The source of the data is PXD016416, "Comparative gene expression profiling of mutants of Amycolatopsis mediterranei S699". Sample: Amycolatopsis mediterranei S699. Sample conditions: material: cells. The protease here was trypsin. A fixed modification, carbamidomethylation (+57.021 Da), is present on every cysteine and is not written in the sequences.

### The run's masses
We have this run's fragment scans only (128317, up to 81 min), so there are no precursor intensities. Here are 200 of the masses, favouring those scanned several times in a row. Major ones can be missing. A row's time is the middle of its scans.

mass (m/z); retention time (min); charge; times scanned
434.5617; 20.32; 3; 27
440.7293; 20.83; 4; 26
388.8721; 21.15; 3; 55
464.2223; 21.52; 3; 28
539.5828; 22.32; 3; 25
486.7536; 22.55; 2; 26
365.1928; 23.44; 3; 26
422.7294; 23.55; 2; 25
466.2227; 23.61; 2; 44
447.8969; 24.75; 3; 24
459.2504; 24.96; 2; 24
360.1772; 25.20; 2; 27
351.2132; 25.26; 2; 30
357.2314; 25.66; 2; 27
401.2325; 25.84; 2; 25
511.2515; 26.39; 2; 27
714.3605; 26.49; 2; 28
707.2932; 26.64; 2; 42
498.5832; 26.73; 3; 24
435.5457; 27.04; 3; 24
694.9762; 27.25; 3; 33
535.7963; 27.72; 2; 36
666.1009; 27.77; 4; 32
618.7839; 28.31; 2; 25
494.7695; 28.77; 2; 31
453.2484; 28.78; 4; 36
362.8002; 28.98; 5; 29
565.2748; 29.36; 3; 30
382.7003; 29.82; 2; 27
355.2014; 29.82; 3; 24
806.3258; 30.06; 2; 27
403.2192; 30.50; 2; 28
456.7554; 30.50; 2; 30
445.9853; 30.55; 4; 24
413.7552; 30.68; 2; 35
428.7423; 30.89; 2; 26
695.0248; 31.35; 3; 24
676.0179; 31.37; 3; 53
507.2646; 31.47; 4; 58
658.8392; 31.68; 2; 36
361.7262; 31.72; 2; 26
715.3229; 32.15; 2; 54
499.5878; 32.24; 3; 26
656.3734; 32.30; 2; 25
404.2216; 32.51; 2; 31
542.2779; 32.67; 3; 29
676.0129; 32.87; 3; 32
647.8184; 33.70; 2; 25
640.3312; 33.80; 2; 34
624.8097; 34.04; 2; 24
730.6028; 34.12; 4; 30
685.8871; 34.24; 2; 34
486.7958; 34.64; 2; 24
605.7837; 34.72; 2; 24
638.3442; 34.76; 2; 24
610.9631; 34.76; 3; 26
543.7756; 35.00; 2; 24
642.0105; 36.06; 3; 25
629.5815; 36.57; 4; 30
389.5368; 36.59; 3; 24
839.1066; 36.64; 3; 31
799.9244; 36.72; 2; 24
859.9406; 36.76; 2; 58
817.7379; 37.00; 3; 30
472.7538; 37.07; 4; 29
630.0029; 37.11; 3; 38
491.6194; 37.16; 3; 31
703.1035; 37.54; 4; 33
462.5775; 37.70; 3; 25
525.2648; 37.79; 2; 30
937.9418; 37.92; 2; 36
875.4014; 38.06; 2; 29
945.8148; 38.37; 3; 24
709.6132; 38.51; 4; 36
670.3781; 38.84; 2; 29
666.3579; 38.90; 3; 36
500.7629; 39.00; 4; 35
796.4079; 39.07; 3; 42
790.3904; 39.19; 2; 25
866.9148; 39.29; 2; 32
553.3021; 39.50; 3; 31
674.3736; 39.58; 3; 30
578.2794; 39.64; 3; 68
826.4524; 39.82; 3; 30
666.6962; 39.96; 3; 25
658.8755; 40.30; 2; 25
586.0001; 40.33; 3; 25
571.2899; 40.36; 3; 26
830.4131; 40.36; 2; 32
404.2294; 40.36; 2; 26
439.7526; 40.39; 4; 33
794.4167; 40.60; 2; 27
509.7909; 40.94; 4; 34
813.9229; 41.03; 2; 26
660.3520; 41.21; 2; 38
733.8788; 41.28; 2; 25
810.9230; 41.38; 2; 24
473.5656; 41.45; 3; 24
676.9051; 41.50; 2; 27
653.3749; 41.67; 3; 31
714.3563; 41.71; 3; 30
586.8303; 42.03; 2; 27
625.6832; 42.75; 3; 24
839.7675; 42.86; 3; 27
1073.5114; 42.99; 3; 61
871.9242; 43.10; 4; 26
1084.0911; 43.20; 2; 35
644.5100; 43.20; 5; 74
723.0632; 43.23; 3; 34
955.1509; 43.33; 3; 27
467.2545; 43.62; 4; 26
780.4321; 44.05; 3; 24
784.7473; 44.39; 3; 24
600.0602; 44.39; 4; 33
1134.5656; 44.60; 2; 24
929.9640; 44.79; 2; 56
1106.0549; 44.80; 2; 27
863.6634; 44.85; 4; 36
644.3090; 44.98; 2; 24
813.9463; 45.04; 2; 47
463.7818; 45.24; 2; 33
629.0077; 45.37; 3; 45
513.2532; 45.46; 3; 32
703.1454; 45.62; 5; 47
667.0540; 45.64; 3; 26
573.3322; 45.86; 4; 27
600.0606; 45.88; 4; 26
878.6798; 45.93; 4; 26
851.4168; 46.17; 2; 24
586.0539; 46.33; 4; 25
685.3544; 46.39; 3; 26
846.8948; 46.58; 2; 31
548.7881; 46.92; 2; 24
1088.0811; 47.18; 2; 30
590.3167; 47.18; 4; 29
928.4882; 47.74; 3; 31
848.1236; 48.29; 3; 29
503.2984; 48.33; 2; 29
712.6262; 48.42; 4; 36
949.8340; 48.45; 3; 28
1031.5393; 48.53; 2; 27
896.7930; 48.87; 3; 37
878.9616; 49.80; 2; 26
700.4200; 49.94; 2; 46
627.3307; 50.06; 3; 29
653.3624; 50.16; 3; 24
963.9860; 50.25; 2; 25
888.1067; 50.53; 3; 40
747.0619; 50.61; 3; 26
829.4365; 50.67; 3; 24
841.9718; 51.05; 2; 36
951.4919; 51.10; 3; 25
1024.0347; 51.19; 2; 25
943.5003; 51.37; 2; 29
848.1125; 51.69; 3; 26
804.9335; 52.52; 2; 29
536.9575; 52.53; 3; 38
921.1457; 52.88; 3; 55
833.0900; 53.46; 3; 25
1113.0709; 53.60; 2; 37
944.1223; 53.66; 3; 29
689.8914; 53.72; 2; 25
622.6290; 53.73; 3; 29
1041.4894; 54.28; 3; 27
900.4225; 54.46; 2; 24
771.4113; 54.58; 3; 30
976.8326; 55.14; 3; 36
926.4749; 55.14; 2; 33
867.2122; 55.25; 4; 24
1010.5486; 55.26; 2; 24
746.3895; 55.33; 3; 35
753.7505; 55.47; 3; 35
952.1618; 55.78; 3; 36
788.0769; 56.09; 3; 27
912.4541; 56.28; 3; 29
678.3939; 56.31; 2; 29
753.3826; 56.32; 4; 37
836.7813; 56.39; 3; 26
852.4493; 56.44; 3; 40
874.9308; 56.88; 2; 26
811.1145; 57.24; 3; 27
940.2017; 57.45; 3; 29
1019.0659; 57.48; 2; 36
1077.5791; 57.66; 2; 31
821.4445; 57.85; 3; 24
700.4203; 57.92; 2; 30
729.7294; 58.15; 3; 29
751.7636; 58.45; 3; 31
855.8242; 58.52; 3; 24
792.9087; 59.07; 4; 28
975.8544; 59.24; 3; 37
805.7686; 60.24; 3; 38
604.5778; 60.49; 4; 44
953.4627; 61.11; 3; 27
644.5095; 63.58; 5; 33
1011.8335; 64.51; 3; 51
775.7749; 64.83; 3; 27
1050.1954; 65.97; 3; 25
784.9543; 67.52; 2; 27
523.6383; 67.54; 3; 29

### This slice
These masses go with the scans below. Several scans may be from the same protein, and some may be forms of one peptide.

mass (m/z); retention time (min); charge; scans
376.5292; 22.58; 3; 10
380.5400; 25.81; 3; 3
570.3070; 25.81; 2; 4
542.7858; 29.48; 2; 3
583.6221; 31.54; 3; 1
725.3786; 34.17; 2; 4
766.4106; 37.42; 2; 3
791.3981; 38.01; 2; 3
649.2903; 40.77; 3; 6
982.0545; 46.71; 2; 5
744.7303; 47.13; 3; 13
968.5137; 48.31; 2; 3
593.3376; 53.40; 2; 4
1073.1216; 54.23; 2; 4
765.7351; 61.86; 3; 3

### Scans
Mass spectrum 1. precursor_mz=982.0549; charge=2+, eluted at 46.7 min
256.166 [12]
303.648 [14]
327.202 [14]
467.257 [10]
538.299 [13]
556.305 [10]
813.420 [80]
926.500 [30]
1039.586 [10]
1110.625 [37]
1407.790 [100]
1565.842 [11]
Leading candidate: ALAAAGTPTVALLPAGGAVGER - good
Source protein: 1-phosphofructokinase (RAM_22920, A0A9R0U9R6)
Annotation: 813.420: y9+; 926.500: y10+; 1039.586: y11+; 1110.625: y12+; 1407.790: y15+; 256.166: b3+; 327.202: b4+; 556.305: b7+; 538.299: b7-H2O+

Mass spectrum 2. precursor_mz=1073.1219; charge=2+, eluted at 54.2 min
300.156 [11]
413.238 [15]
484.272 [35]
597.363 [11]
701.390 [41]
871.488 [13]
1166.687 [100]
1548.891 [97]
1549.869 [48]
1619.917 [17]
Leading candidate: LADLLAPEGVPVVAVPIAGSTR - good
Source protein: 1-phosphofructokinase (RAM_22920, A0A9R0U9R6)
Annotation: 701.390: y7+; 871.488: y9+; 1166.687: y12+; 1548.891: y16+; 1619.917: y17+; 300.156: b3+; 413.238: b4+; 597.363: b6+

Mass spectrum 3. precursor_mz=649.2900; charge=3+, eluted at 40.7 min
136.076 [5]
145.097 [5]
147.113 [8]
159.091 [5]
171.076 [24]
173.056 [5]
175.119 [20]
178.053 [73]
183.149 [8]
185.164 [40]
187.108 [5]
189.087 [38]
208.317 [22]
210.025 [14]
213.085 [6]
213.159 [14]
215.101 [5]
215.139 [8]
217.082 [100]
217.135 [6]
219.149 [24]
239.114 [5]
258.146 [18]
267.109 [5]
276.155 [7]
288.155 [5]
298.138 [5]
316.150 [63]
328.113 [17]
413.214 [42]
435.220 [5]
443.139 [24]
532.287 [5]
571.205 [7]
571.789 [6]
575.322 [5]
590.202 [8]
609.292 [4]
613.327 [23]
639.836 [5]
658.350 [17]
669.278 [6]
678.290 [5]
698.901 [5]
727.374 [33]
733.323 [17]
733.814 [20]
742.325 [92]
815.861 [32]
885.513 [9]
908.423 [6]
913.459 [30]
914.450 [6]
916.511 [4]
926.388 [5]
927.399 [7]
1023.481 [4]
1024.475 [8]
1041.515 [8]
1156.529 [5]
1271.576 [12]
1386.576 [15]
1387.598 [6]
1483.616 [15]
Leading candidate: TDVFPDDDQWNSIHEK - firm
Source protein: Glutathionylspermidine synthase (RAM_00960, A0A9R0NQC6)
Annotation: 147.113: y1+; 276.155: y2+; 413.214: y3+; 613.327: y5+; 727.374: y6+; 913.459: y7+; 1041.515: y8+; 1156.529: y9+; 1271.576: y10+; 1386.576: y11+; 1483.616: y12+; 742.325: y12++; 815.861: y13++; 217.082: b2+; 316.150: b3+; 258.146: y2-H2O+; 1023.481: y8-H2O+; 1024.475: y8-NH3+; 733.323: y12-H2O++; 733.814: y12-NH3++; 298.138: b3-H2O+; 189.087: a2+; 288.155: a3+; 187.108: internal DV-CO; 213.085: internal PD; 215.101: internal DV; 239.114: internal HE-CO; 267.109: internal HE; 328.113: internal PDD; 443.139: internal PDDD; 159.091: immonium W

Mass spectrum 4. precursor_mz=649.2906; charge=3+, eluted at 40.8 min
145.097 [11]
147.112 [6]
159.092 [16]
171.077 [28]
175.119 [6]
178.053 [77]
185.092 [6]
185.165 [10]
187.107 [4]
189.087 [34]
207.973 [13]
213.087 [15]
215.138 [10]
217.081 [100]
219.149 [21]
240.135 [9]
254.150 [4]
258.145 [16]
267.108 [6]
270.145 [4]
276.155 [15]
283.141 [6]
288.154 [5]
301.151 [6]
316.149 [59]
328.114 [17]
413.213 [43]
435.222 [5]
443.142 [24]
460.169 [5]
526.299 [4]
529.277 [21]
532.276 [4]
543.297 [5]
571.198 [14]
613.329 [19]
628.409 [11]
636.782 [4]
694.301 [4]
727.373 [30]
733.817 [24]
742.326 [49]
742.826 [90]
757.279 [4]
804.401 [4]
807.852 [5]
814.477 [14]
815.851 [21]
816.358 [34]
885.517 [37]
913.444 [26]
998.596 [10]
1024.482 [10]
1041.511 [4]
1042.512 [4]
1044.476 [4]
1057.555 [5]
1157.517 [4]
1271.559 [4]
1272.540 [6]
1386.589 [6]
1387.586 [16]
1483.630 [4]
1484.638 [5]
Same precursor as scan 3 and at about the same time. Recurring here: that scan's y6+, y7+, y8+, y10+, y11+, y12+, y12++ and y13++.
Leading candidate: TDVFPDDDQWNSIHEK - firm
Source protein: Glutathionylspermidine synthase (RAM_00960, A0A9R0NQC6)
Annotation: 147.112: y1+; 276.155: y2+; 413.213: y3+; 526.299: y4+; 613.329: y5+; 727.373: y6+; 913.444: y7+; 1041.511: y8+; 1271.559: y10+; 1386.589: y11+; 1483.630: y12+; 742.326: y12++; 815.851: y13++; 217.081: b2+; 316.149: b3+; 258.145: y2-H2O+; 1024.482: y8-NH3+; 733.817: y12-NH3++; 189.087: a2+; 288.154: a3+; 185.092: internal PD-CO; 213.087: internal PD; 267.108: internal HE; 328.114: internal PDD; 443.142: internal PDDD; 571.198: internal PDDDQ; 757.279: internal PDDDQW; 159.092: immonium W; 816.358: y13++ 13C; 1042.512: y8+ 13C; 1484.638: y12+ 13C

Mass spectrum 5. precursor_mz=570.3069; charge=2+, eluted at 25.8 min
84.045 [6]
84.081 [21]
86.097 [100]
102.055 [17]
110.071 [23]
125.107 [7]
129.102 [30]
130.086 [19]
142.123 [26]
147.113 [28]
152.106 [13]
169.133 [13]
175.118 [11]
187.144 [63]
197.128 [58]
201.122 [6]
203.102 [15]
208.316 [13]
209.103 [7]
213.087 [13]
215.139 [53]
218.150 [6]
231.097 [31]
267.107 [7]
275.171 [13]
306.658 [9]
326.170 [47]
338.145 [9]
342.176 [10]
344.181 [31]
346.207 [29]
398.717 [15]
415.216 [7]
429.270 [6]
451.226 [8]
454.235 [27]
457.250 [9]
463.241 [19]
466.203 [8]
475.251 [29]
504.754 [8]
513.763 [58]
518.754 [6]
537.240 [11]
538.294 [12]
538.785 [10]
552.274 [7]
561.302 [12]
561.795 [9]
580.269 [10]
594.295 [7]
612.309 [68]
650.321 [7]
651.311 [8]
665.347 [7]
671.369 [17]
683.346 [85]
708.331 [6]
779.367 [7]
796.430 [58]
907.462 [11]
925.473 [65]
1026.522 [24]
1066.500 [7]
Leading candidate: LTELAHEAGAK - firm
Source protein: 1-phosphofructokinase (RAM_22920, A0A9R0U9R6)
Annotation: 147.113: y1+; 218.150: y2+; 275.171: y3+; 346.207: y4+; 475.251: y5+; 612.309: y6+; 306.658: y6++; 683.346: y7+; 342.176: y7++; 796.430: y8+; 398.717: y8++; 925.473: y9+; 463.241: y9++; 1026.522: y10+; 513.763: y10++; 215.139: b2+; 344.181: b3+; 129.102: y1-H2O+; 130.086: y1-NH3+; 201.122: y2-NH3+; 594.295: y6-H2O+; 907.462: y9-H2O+; 454.235: y9-H2O++; 504.754: y10-H2O++; 197.128: b2-H2O+; 326.170: b3-H2O+; 187.144: a2+; 561.302: p-H2O++; 561.795: p-NH3++; 203.102: internal TE-CO; 209.103: internal AH; 213.087: internal TE-H2O; 231.097: internal TE; 267.107: internal HE; 338.145: internal AHE; 415.216: internal TELA; 451.226: internal ELAH; 84.045: immonium E-H2O; 84.081: immonium K-NH3; 86.097: immonium L/I; 102.055: immonium E; 110.071: immonium H

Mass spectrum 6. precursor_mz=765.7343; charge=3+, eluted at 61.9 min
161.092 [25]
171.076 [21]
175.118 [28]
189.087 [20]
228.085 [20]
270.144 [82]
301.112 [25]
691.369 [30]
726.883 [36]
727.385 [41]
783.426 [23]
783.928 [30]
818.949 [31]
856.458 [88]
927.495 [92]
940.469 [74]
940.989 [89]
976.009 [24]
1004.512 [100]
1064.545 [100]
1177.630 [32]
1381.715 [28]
Leading candidate: STVGAGDAALAGFLHAGGTGPQALR - firm
Source protein: 1-phosphofructokinase (RAM_22920, A0A9R0U9R6)
Annotation: 175.118: y1+; 856.458: y9+; 927.495: y10+; 1064.545: y11+; 1177.630: y12+; 1381.715: y14+; 691.369: y14++; 726.883: y15++; 783.426: y16++; 818.949: y17++; 940.469: y20++; 976.009: y21++; 189.087: b2+; 1004.512: b23++; 171.076: b2-H2O+; 270.144: b3-H2O+; 161.092: a2+; 301.112: internal GAGD; 727.385: y15++ 13C; 783.928: y16++ 13C

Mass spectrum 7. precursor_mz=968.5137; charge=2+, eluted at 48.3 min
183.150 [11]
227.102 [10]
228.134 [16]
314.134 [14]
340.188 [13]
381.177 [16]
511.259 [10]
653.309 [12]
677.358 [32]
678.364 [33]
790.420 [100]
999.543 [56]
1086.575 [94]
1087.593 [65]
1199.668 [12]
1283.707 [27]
Leading candidate: INEPGPEISPAELATLER - good
Source protein: 1-phosphofructokinase (RAM_22920, A0A9R0U9R6)
Annotation: 999.543: y9+; 1086.575: y10+; 1199.668: y11+; 790.420: y15++; 228.134: b2+; 511.259: b5+; 227.102: internal EP; 340.188: internal PEI; 381.177: internal EPGP

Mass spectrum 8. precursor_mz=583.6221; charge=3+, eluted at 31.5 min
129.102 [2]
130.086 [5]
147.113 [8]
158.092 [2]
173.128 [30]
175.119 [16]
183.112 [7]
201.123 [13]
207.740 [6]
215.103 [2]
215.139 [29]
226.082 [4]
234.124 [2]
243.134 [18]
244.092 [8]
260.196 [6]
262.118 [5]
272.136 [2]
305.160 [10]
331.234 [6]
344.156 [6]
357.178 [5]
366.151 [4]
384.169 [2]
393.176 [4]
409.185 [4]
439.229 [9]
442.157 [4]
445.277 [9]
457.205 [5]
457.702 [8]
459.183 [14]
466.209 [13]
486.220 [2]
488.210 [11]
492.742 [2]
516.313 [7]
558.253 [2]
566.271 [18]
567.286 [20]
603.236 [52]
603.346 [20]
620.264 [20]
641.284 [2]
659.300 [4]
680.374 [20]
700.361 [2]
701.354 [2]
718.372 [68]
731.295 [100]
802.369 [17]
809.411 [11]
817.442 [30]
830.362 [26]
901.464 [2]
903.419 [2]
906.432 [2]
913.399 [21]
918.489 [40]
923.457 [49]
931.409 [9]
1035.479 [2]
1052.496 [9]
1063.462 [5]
Leading candidate: unknown
A peptide near this m/z would explain some peaks: DRTDDQVTVDSANAIK, charge 3, m/z 583.28; its peaks: 147.113: y1+; 260.196: y2+; 272.136: b2+; 331.234: y3+; 445.277: y4+; 488.210: b4+; 516.313: y5+; 603.236: b5+; 603.346: y6+; 718.372: y7+; 731.295: b6+; 817.442: y8+; 830.362: b7+; 918.489: y9+; 931.409: b8+

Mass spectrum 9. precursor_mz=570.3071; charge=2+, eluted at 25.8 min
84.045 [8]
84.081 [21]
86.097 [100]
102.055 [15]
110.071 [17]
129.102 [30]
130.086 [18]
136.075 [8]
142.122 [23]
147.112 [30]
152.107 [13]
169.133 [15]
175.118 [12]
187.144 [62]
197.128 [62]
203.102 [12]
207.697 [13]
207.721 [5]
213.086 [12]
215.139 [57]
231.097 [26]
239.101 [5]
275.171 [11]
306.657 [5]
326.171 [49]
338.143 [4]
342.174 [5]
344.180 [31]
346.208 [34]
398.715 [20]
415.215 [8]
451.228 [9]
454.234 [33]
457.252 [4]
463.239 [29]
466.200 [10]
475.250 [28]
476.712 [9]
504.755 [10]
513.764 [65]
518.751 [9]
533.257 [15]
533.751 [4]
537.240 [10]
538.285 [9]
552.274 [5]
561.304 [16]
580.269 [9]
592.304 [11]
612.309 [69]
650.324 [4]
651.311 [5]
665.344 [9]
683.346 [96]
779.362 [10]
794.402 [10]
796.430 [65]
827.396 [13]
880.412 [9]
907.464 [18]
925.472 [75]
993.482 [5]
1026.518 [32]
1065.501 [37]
The same precursor as scan 5 and at about the same time. The peaks in common include scan 5's y7+, y7++, y8+, y8++, y9+, y9++, y10+ and y10++.
Leading candidate: LTELAHEAGAK - firm
Source protein: 1-phosphofructokinase (RAM_22920, A0A9R0U9R6)
Annotation: 147.112: y1+; 275.171: y3+; 346.208: y4+; 475.250: y5+; 612.309: y6+; 306.657: y6++; 683.346: y7+; 342.174: y7++; 796.430: y8+; 398.715: y8++; 925.472: y9+; 463.239: y9++; 1026.518: y10+; 513.764: y10++; 215.139: b2+; 344.180: b3+; 794.402: b7+; 129.102: y1-H2O+; 130.086: y1-NH3+; 907.464: y9-H2O+; 454.234: y9-H2O++; 504.755: y10-H2O++; 197.128: b2-H2O+; 326.171: b3-H2O+; 187.144: a2+; 561.304: p-H2O++; 203.102: internal TE-CO; 213.086: internal TE-H2O; 231.097: internal TE; 338.143: internal AHE; 415.215: internal TELA; 451.228: internal ELAH; 84.045: immonium E-H2O; 84.081: immonium K-NH3; 86.097: immonium L/I; 102.055: immonium E; 110.071: immonium H

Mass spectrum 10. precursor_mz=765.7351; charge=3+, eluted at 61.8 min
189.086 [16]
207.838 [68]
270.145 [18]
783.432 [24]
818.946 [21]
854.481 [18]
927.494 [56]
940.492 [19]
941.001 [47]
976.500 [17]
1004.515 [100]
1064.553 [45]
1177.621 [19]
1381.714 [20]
The same precursor as scan 6 and at about the same time. The peaks in common include that scan's b2+, b23++, y10+, y11+, y12+, y14+, y16++ and y17++.
Leading candidate: STVGAGDAALAGFLHAGGTGPQALR - good
Source protein: 1-phosphofructokinase (RAM_22920, A0A9R0U9R6)
Annotation: 927.494: y10+; 1064.553: y11+; 1177.621: y12+; 1381.714: y14+; 783.432: y16++; 818.946: y17++; 854.481: y18++; 940.492: y20++; 189.086: b2+; 1004.515: b23++; 270.145: b3-H2O+

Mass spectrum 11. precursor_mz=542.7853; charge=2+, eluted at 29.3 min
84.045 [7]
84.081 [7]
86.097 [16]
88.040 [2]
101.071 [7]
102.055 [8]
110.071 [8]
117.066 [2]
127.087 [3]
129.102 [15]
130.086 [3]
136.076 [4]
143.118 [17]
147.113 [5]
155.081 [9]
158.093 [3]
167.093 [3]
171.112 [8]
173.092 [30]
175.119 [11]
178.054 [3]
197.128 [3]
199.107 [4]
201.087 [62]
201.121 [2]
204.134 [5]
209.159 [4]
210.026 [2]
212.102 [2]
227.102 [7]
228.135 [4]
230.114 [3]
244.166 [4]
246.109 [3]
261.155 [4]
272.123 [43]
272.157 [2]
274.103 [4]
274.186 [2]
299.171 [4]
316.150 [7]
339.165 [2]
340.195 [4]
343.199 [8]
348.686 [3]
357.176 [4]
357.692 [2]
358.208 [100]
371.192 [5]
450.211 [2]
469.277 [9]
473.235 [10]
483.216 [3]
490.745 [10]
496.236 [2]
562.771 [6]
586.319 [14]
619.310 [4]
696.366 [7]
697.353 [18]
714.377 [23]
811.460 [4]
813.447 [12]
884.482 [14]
Leading candidate: AEAVQLDPGGK - firm
Source protein: 1-phosphofructokinase (RAM_22920, A0A9R0U9R6)
Annotation: 147.113: y1+; 204.134: y2+; 261.155: y3+; 358.208: y4+; 473.235: y5+; 586.319: y6+; 714.377: y7+; 357.692: y7++; 813.447: y8+; 884.482: y9+; 201.087: b2+; 272.123: b3+; 371.192: b4+; 129.102: y1-H2O+; 130.086: y1-NH3+; 340.195: y4-H2O+; 696.366: y7-H2O+; 697.353: y7-NH3+; 348.686: y7-H2O++; 173.092: a2+; 343.199: a4+; 127.087: internal PG-CO; 143.118: internal AV-CO; 155.081: internal PG; 171.112: internal AV; 212.102: internal PGG; 228.135: internal VQ; 299.171: internal AVQ; 357.176: internal QLD; 84.045: immonium E-H2O; 84.081: immonium K-NH3; 86.097: immonium L/I; 88.040: immonium D; 101.071: immonium Q; 102.055: immonium E

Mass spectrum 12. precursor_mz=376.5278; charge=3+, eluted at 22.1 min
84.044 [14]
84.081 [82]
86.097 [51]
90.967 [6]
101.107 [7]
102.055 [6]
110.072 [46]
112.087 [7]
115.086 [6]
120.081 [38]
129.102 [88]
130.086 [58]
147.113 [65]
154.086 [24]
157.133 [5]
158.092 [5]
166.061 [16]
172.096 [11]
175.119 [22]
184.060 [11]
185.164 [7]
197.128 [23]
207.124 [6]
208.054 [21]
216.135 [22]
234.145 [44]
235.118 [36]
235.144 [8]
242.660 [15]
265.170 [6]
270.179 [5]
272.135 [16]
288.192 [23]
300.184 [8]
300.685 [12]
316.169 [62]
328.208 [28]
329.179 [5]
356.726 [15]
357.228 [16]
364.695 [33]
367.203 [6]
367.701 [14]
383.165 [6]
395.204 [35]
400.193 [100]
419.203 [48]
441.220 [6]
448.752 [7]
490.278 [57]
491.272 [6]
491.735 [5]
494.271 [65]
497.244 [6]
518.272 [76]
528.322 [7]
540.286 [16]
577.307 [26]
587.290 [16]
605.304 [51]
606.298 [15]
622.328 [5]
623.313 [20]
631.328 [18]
Leading candidate: RQDPHVYGR - firm
Source protein: Glutathionylspermidine synthase (RAM_00960, A0A9R0NQC6)
Annotation: 175.119: y1+; 395.204: y3+; 494.271: y4+; 631.328: y5+; 316.169: y5++; 364.695: y6++; 400.193: b3+; 497.244: b4+; 158.092: y1-NH3+; 383.165: b3-NH3+; 84.044: immonium Q-NH3; 110.072: immonium H; 112.087: immonium R-NH3

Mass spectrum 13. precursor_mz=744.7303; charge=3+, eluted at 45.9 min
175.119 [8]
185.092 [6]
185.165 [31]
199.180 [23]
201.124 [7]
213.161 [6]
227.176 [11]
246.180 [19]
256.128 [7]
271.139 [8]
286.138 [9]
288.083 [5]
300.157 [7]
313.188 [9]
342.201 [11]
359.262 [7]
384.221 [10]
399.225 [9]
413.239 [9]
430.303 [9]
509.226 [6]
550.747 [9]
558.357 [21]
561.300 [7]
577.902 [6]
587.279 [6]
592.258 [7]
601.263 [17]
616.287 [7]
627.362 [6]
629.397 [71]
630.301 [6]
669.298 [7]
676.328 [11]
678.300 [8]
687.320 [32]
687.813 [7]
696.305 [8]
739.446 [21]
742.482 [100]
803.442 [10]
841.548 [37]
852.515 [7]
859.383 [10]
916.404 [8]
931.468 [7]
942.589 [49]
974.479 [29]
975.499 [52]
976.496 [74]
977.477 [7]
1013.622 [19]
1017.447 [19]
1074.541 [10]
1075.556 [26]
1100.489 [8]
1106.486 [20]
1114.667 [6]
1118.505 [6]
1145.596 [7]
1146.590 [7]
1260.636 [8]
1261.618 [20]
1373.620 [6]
Leading candidate: unidentified

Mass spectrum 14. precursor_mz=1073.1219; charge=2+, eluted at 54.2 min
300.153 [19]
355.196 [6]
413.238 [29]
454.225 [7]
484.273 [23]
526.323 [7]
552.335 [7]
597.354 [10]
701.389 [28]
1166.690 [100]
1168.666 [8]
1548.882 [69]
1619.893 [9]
The same precursor as scan 2 and at about the same time. The peaks in common include that scan's b3+, b4+, b6+, y7+, y12+, y16+ and y17+.
Leading candidate: LADLLAPEGVPVVAVPIAGSTR - good
Source protein: 1-phosphofructokinase (RAM_22920, A0A9R0U9R6)
Annotation: 701.389: y7+; 1166.690: y12+; 1548.882: y16+; 1619.893: y17+; 300.153: b3+; 413.238: b4+; 526.323: b5+; 597.354: b6+

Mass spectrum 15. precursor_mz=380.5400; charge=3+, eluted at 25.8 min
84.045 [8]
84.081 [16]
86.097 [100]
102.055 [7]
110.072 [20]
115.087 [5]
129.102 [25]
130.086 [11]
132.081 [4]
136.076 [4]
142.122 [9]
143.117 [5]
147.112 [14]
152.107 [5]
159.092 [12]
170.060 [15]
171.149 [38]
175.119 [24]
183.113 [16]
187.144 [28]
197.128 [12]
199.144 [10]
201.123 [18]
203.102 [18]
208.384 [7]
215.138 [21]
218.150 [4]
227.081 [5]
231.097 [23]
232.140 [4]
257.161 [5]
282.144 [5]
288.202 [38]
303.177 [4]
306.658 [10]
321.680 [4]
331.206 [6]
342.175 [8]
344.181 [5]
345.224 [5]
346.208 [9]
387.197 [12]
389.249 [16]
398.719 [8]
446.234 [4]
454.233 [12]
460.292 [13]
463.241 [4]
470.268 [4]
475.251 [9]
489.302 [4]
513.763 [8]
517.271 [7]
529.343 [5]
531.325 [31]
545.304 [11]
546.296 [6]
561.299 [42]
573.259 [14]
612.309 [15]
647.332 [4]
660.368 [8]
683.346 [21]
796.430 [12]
The same neutral mass as scan 5, in a different charge state and at about the same time. Shared peaks include that scan's y6+, y6++, y7+, y7++, y8+, y8++, y9++ and y10++.
Leading candidate: LTELAHEAGAK - firm
Source protein: 1-phosphofructokinase (RAM_22920, A0A9R0U9R6)
Annotation: 147.112: y1+; 218.150: y2+; 346.208: y4+; 475.251: y5+; 612.309: y6+; 306.658: y6++; 683.346: y7+; 342.175: y7++; 796.430: y8+; 398.719: y8++; 463.241: y9++; 513.763: y10++; 215.138: b2+; 344.181: b3+; 129.102: y1-H2O+; 130.086: y1-NH3+; 201.123: y2-NH3+; 257.161: y3-H2O+; 454.233: y9-H2O++; 197.128: b2-H2O+; 187.144: a2+; 203.102: internal TE-CO; 231.097: internal TE; 84.045: immonium E-H2O; 84.081: immonium K-NH3; 86.097: immonium L/I; 102.055: immonium E; 110.072: immonium H

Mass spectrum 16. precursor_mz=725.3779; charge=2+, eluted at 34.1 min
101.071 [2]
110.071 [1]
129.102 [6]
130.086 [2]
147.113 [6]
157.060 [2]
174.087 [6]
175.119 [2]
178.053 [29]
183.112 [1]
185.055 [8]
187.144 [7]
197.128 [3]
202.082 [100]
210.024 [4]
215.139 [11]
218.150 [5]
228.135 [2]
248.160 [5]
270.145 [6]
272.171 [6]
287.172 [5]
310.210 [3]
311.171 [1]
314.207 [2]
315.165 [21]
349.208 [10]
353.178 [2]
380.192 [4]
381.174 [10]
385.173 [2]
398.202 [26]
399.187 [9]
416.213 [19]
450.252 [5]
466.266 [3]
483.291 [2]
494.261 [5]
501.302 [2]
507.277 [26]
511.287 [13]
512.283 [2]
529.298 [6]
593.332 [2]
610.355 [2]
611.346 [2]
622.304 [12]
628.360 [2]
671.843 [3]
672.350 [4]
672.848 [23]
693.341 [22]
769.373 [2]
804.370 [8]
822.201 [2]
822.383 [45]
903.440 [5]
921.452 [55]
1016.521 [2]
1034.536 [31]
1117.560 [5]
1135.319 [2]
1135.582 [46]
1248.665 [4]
Leading candidate: SNITLVEADGTTTK - firm
Source protein: 1-phosphofructokinase (RAM_22920, A0A9R0U9R6)
Annotation: 147.113: y1+; 248.160: y2+; 349.208: y3+; 450.252: y4+; 507.277: y5+; 622.304: y6+; 693.341: y7+; 822.383: y8+; 921.452: y9+; 1034.536: y10+; 1135.582: y11+; 1248.665: y12+; 202.082: b2+; 315.165: b3+; 416.213: b4+; 529.298: b5+; 628.360: b6+; 129.102: y1-H2O+; 130.086: y1-NH3+; 804.370: y8-H2O+; 903.440: y9-H2O+; 1016.521: y10-H2O+; 672.848: y13-H2O++; 185.055: b2-NH3+; 398.202: b4-H2O+; 399.187: b4-NH3+; 511.287: b5-H2O+; 610.355: b6-H2O+; 174.087: a2+; 287.172: a3+; 501.302: a5+; 187.144: internal IT-CO; 197.128: internal IT-H2O; 215.139: internal IT; 228.135: internal NI; 314.207: internal TLV

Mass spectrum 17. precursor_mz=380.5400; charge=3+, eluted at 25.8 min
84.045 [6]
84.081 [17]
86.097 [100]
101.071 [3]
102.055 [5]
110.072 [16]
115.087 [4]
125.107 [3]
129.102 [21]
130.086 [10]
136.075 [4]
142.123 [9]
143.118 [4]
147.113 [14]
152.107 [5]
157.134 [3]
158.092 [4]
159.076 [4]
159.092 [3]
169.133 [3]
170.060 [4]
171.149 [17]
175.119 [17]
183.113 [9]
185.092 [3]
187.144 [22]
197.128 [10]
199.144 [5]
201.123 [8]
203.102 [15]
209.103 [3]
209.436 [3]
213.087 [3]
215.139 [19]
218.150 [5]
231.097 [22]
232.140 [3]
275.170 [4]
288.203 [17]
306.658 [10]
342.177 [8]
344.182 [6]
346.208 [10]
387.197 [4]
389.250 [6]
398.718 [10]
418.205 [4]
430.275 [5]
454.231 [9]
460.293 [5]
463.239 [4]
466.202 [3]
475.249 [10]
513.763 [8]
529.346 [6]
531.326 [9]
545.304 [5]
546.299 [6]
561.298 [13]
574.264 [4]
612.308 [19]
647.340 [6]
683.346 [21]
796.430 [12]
Same precursor as scan 15 and at about the same time. Recurring here: scan 15's y6+, y6++, y7+, y7++, y8+, y8++, y9++ and y10++.
Leading candidate: LTELAHEAGAK - firm
Source protein: 1-phosphofructokinase (RAM_22920, A0A9R0U9R6)
Annotation: 147.113: y1+; 218.150: y2+; 275.170: y3+; 346.208: y4+; 475.249: y5+; 612.308: y6+; 306.658: y6++; 683.346: y7+; 342.177: y7++; 796.430: y8+; 398.718: y8++; 463.239: y9++; 513.763: y10++; 215.139: b2+; 344.182: b3+; 129.102: y1-H2O+; 130.086: y1-NH3+; 201.123: y2-NH3+; 454.231: y9-H2O++; 197.128: b2-H2O+; 187.144: a2+; 203.102: internal TE-CO; 209.103: internal AH; 213.087: internal TE-H2O; 231.097: internal TE; 84.045: immonium E-H2O; 84.081: immonium K-NH3; 86.097: immonium L/I; 102.055: immonium E; 110.072: immonium H

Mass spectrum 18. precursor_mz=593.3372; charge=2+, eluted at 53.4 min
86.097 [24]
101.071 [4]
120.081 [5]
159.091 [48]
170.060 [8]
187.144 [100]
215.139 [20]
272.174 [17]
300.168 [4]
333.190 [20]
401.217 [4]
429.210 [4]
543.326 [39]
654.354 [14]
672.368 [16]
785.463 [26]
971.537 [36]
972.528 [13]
Leading candidate: TLWIEPLWK - firm
Source protein: Glutathionylspermidine synthase (RAM_00960, A0A9R0NQC6)
Annotation: 333.190: y2+; 543.326: y4+; 672.368: y5+; 785.463: y6+; 971.537: y7+; 215.139: b2+; 401.217: b3+; 654.354: y5-H2O+; 187.144: a2+; 272.174: internal LW-CO; 300.168: internal LW; 429.210: internal WIE; 86.097: immonium L/I; 159.091: immonium W

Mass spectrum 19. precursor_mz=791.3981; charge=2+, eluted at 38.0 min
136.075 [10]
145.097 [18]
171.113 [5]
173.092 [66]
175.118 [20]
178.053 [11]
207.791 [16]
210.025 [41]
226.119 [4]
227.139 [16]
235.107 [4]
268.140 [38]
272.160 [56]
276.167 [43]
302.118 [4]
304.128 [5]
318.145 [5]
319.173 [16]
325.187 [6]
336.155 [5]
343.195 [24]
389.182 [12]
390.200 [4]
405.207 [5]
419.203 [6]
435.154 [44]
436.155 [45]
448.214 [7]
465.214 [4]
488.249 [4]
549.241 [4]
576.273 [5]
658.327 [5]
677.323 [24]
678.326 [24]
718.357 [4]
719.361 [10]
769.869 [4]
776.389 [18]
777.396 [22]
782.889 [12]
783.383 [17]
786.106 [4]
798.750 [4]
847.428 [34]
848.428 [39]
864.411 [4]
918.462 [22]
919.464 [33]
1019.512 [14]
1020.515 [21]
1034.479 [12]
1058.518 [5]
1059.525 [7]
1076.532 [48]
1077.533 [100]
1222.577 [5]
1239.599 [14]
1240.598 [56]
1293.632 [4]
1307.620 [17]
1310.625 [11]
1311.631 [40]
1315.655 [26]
Leading candidate: TAVAYGTAAVTQEGSR - firm
Source protein: 1-phosphofructokinase (RAM_22920, A0A9R0U9R6)
Annotation: 175.118: y1+; 319.173: y3+; 448.214: y4+; 576.273: y5+; 677.323: y6+; 776.389: y7+; 847.428: y8+; 918.462: y9+; 1019.512: y10+; 1076.532: y11+; 1239.599: y12+; 1310.625: y13+; 173.092: b2+; 272.160: b3+; 343.195: b4+; 1058.518: y11-H2O+; 1222.577: y12-NH3+; 325.187: b4-H2O+; 488.249: b5-H2O+; 145.097: a2+; 782.889: p-NH3++; 136.075: immonium Y

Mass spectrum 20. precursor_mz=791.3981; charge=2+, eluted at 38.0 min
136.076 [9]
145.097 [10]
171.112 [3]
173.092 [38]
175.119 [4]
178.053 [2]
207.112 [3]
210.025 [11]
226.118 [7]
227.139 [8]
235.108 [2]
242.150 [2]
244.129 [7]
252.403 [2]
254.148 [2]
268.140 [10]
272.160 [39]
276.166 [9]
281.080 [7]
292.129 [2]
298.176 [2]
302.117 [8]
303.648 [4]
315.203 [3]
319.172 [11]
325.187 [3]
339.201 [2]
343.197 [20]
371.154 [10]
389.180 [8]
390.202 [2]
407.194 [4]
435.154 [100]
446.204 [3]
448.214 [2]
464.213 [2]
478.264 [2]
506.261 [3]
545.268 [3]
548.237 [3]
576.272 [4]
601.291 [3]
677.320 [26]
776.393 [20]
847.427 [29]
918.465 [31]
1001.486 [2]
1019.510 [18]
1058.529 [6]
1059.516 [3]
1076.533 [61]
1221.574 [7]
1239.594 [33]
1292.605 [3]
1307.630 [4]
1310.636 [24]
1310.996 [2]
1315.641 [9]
The same precursor as scan 19 and at about the same time. Recurring here: that scan's y6+, y7+, y8+, y9+, y10+, y11+, y12+ and y13+.
Leading candidate: TAVAYGTAAVTQEGSR - firm
Source protein: 1-phosphofructokinase (RAM_22920, A0A9R0U9R6)
Annotation: 175.119: y1+; 319.172: y3+; 448.214: y4+; 576.272: y5+; 677.320: y6+; 776.393: y7+; 847.427: y8+; 918.465: y9+; 1019.510: y10+; 1076.533: y11+; 1239.594: y12+; 1310.636: y13+; 173.092: b2+; 272.160: b3+; 343.197: b4+; 506.261: b5+; 1058.529: y11-H2O+; 1221.574: y12-H2O+; 254.148: b3-H2O+; 325.187: b4-H2O+; 545.268: b6-H2O+; 145.097: a2+; 315.203: a4+; 478.264: a5+; 171.112: internal AV; 207.112: internal AY-CO; 226.118: internal TAA-H2O; 235.108: internal AY; 242.150: internal AVA; 244.129: internal TAA; 292.129: internal AYG; 136.076: immonium Y

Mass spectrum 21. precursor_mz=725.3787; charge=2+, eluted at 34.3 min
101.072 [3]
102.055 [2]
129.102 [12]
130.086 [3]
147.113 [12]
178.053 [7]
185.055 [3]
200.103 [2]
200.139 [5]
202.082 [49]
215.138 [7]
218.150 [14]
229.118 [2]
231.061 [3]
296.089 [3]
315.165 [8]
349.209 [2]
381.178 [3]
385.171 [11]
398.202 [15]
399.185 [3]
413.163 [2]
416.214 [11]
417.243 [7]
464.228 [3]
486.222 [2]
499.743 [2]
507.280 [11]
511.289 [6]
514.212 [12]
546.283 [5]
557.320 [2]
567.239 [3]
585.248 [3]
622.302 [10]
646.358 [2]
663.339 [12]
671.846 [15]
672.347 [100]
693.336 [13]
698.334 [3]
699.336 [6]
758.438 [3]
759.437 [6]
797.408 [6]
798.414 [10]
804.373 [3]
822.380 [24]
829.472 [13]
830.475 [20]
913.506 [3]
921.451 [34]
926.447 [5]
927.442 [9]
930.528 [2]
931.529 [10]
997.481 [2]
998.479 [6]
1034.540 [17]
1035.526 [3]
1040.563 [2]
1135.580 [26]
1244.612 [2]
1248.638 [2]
Same precursor as scan 16 and at about the same time. Recurring here: scan 16's y3+, y5+, y6+, y7+, y8+, y9+, y10+ and y11+.
Leading candidate: SNITLVEADGTTTK - firm
Source protein: 1-phosphofructokinase (RAM_22920, A0A9R0U9R6)
Annotation: 147.113: y1+; 349.209: y3+; 507.280: y5+; 622.302: y6+; 693.336: y7+; 822.380: y8+; 921.451: y9+; 1034.540: y10+; 1135.580: y11+; 202.082: b2+; 315.165: b3+; 416.214: b4+; 129.102: y1-H2O+; 130.086: y1-NH3+; 804.373: y8-H2O+; 185.055: b2-NH3+; 398.202: b4-H2O+; 399.185: b4-NH3+; 511.289: b5-H2O+; 926.447: b9-NH3+; 215.138: internal IT; 229.118: internal VE; 102.055: immonium E

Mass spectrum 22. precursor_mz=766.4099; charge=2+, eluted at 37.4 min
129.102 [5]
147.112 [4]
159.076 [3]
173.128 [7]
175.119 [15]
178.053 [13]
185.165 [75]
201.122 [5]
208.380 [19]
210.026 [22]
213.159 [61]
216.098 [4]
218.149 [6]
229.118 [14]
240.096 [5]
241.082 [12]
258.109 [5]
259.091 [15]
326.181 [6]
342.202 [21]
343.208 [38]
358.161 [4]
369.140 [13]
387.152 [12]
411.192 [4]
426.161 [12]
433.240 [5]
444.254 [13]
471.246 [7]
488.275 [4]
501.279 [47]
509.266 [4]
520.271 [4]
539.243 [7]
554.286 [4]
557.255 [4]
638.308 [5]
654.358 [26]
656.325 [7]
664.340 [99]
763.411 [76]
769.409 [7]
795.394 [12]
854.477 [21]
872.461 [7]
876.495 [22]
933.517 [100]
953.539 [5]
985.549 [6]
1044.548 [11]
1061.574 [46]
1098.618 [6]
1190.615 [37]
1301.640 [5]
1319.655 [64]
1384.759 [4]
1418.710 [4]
Leading candidate: IVEEQGLVYGTPAR - firm
Source protein: Glutathionylspermidine synthase (RAM_00960, A0A9R0NQC6)
Annotation: 175.119: y1+; 343.208: y3+; 444.254: y4+; 501.279: y5+; 664.340: y6+; 763.411: y7+; 876.495: y8+; 933.517: y9+; 1061.574: y10+; 1190.615: y11+; 1319.655: y12+; 1418.710: y13+; 213.159: b2+; 342.202: b3+; 471.246: b4+; 656.325: b6+; 769.409: b7+; 326.181: y3-NH3+; 1044.548: y10-NH3+; 1301.640: y12-H2O+; 638.308: b6-H2O+; 185.165: a2+; 159.076: internal GT; 201.122: internal VE-CO; 229.118: internal VE; 240.096: internal EQ-H2O; 241.082: internal EE-H2O; 258.109: internal EQ; 259.091: internal EE; 358.161: internal VEE; 369.140: internal EEQ-H2O; 387.152: internal EEQ

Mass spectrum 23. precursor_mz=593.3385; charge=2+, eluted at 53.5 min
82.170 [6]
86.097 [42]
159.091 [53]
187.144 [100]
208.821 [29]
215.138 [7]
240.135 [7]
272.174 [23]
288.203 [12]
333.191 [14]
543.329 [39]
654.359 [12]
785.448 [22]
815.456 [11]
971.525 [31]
The same precursor as scan 18 and at about the same time. Recurring here: that scan's b2+, y2+, y4+, y6+ and y7+.
Leading candidate: TLWIEPLWK - firm
Source protein: Glutathionylspermidine synthase (RAM_00960, A0A9R0NQC6)
Annotation: 333.191: y2+; 543.329: y4+; 785.448: y6+; 971.525: y7+; 215.138: b2+; 654.359: y5-H2O+; 187.144: a2+; 86.097: immonium L/I; 159.091: immonium W

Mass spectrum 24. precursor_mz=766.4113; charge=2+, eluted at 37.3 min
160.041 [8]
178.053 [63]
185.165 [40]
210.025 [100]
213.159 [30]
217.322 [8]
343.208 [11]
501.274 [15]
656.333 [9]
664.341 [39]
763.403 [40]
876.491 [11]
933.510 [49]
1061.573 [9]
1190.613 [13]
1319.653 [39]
Same precursor as scan 22 and at about the same time. Shared peaks include that scan's y5+, y6+, y7+, y8+, y9+, y10+, y11+ and y12+.
Leading candidate: IVEEQGLVYGTPAR - firm
Source protein: Glutathionylspermidine synthase (RAM_00960, A0A9R0NQC6)
Annotation: 343.208: y3+; 501.274: y5+; 664.341: y6+; 763.403: y7+; 876.491: y8+; 933.510: y9+; 1061.573: y10+; 1190.613: y11+; 1319.653: y12+; 213.159: b2+; 656.333: b6+; 185.165: a2+

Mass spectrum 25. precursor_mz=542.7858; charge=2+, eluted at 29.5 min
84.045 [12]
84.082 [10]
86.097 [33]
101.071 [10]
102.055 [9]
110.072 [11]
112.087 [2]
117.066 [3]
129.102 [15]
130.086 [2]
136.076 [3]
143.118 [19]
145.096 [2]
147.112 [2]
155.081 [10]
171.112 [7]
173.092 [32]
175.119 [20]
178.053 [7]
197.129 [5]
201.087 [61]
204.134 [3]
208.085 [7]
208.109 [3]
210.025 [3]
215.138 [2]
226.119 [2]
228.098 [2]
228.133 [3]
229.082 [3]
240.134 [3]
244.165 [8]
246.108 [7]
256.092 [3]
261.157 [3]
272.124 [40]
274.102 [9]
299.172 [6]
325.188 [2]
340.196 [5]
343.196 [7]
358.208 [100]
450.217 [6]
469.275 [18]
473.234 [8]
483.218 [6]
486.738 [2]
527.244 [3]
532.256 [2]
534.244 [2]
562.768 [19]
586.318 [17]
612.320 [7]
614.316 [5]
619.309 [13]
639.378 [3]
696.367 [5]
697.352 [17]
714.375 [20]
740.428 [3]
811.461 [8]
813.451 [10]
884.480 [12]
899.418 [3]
The same precursor as scan 11 and at about the same time. Shared peaks include scan 11's y2+, y3+, y4+, y5+, y6+, y7+, y8+ and y9+.
Leading candidate: AEAVQLDPGGK - firm
Source protein: 1-phosphofructokinase (RAM_22920, A0A9R0U9R6)
Annotation: 147.112: y1+; 204.134: y2+; 261.157: y3+; 358.208: y4+; 473.234: y5+; 586.318: y6+; 714.375: y7+; 813.451: y8+; 884.480: y9+; 201.087: b2+; 272.124: b3+; 129.102: y1-H2O+; 130.086: y1-NH3+; 340.196: y4-H2O+; 696.367: y7-H2O+; 697.352: y7-NH3+; 173.092: a2+; 143.118: internal AV-CO; 155.081: internal PG; 171.112: internal AV; 228.133: internal VQ; 299.172: internal AVQ; 84.045: immonium E-H2O; 84.082: immonium K-NH3; 86.097: immonium L/I; 101.071: immonium Q; 102.055: immonium E

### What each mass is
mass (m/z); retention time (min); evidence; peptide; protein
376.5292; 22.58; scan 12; RQDPHVYGR; Glutathionylspermidine synthase (A0A9R0NQC6)
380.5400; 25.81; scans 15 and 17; LTELAHEAGAK; 1-phosphofructokinase (A0A9R0U9R6)
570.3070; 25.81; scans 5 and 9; LTELAHEAGAK; 1-phosphofructokinase (A0A9R0U9R6)
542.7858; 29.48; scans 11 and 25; AEAVQLDPGGK; 1-phosphofructokinase (A0A9R0U9R6)
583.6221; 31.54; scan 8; unassigned; -
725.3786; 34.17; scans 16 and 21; SNITLVEADGTTTK; 1-phosphofructokinase (A0A9R0U9R6)
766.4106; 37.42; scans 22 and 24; IVEEQGLVYGTPAR; Glutathionylspermidine synthase (A0A9R0NQC6)
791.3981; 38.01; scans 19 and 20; TAVAYGTAAVTQEGSR; 1-phosphofructokinase (A0A9R0U9R6)
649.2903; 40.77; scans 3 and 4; TDVFPDDDQWNSIHEK; Glutathionylspermidine synthase (A0A9R0NQC6)
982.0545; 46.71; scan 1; ALAAAGTPTVALLPAGGAVGER; 1-phosphofructokinase (A0A9R0U9R6)
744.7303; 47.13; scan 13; unassigned; -
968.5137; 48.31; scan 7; INEPGPEISPAELATLER; 1-phosphofructokinase (A0A9R0U9R6)
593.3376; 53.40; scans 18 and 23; TLWIEPLWK; Glutathionylspermidine synthase (A0A9R0NQC6)
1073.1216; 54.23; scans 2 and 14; LADLLAPEGVPVVAVPIAGSTR; 1-phosphofructokinase (A0A9R0U9R6)
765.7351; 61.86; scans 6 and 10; STVGAGDAALAGFLHAGGTGPQALR; 1-phosphofructokinase (A0A9R0U9R6)

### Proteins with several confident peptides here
- Scans 1, 2, 5, 6, 7, 9, 10, 11, 14, 15, 16, 17, 19, 20, 21 and 25: 8 peptides of 1-phosphofructokinase (RAM_22920, A0A9R0U9R6). These scans cover residues 28-38, 45-120, 150-160 and 246-286 of its 314 residues.
- Scans 3, 4, 12, 18, 22, 23 and 24: 4 peptides of Glutathionylspermidine synthase (RAM_00960, A0A9R0NQC6). These scans cover residues 15-28, 97-105, 141-156 and 257-265 of its 388 residues.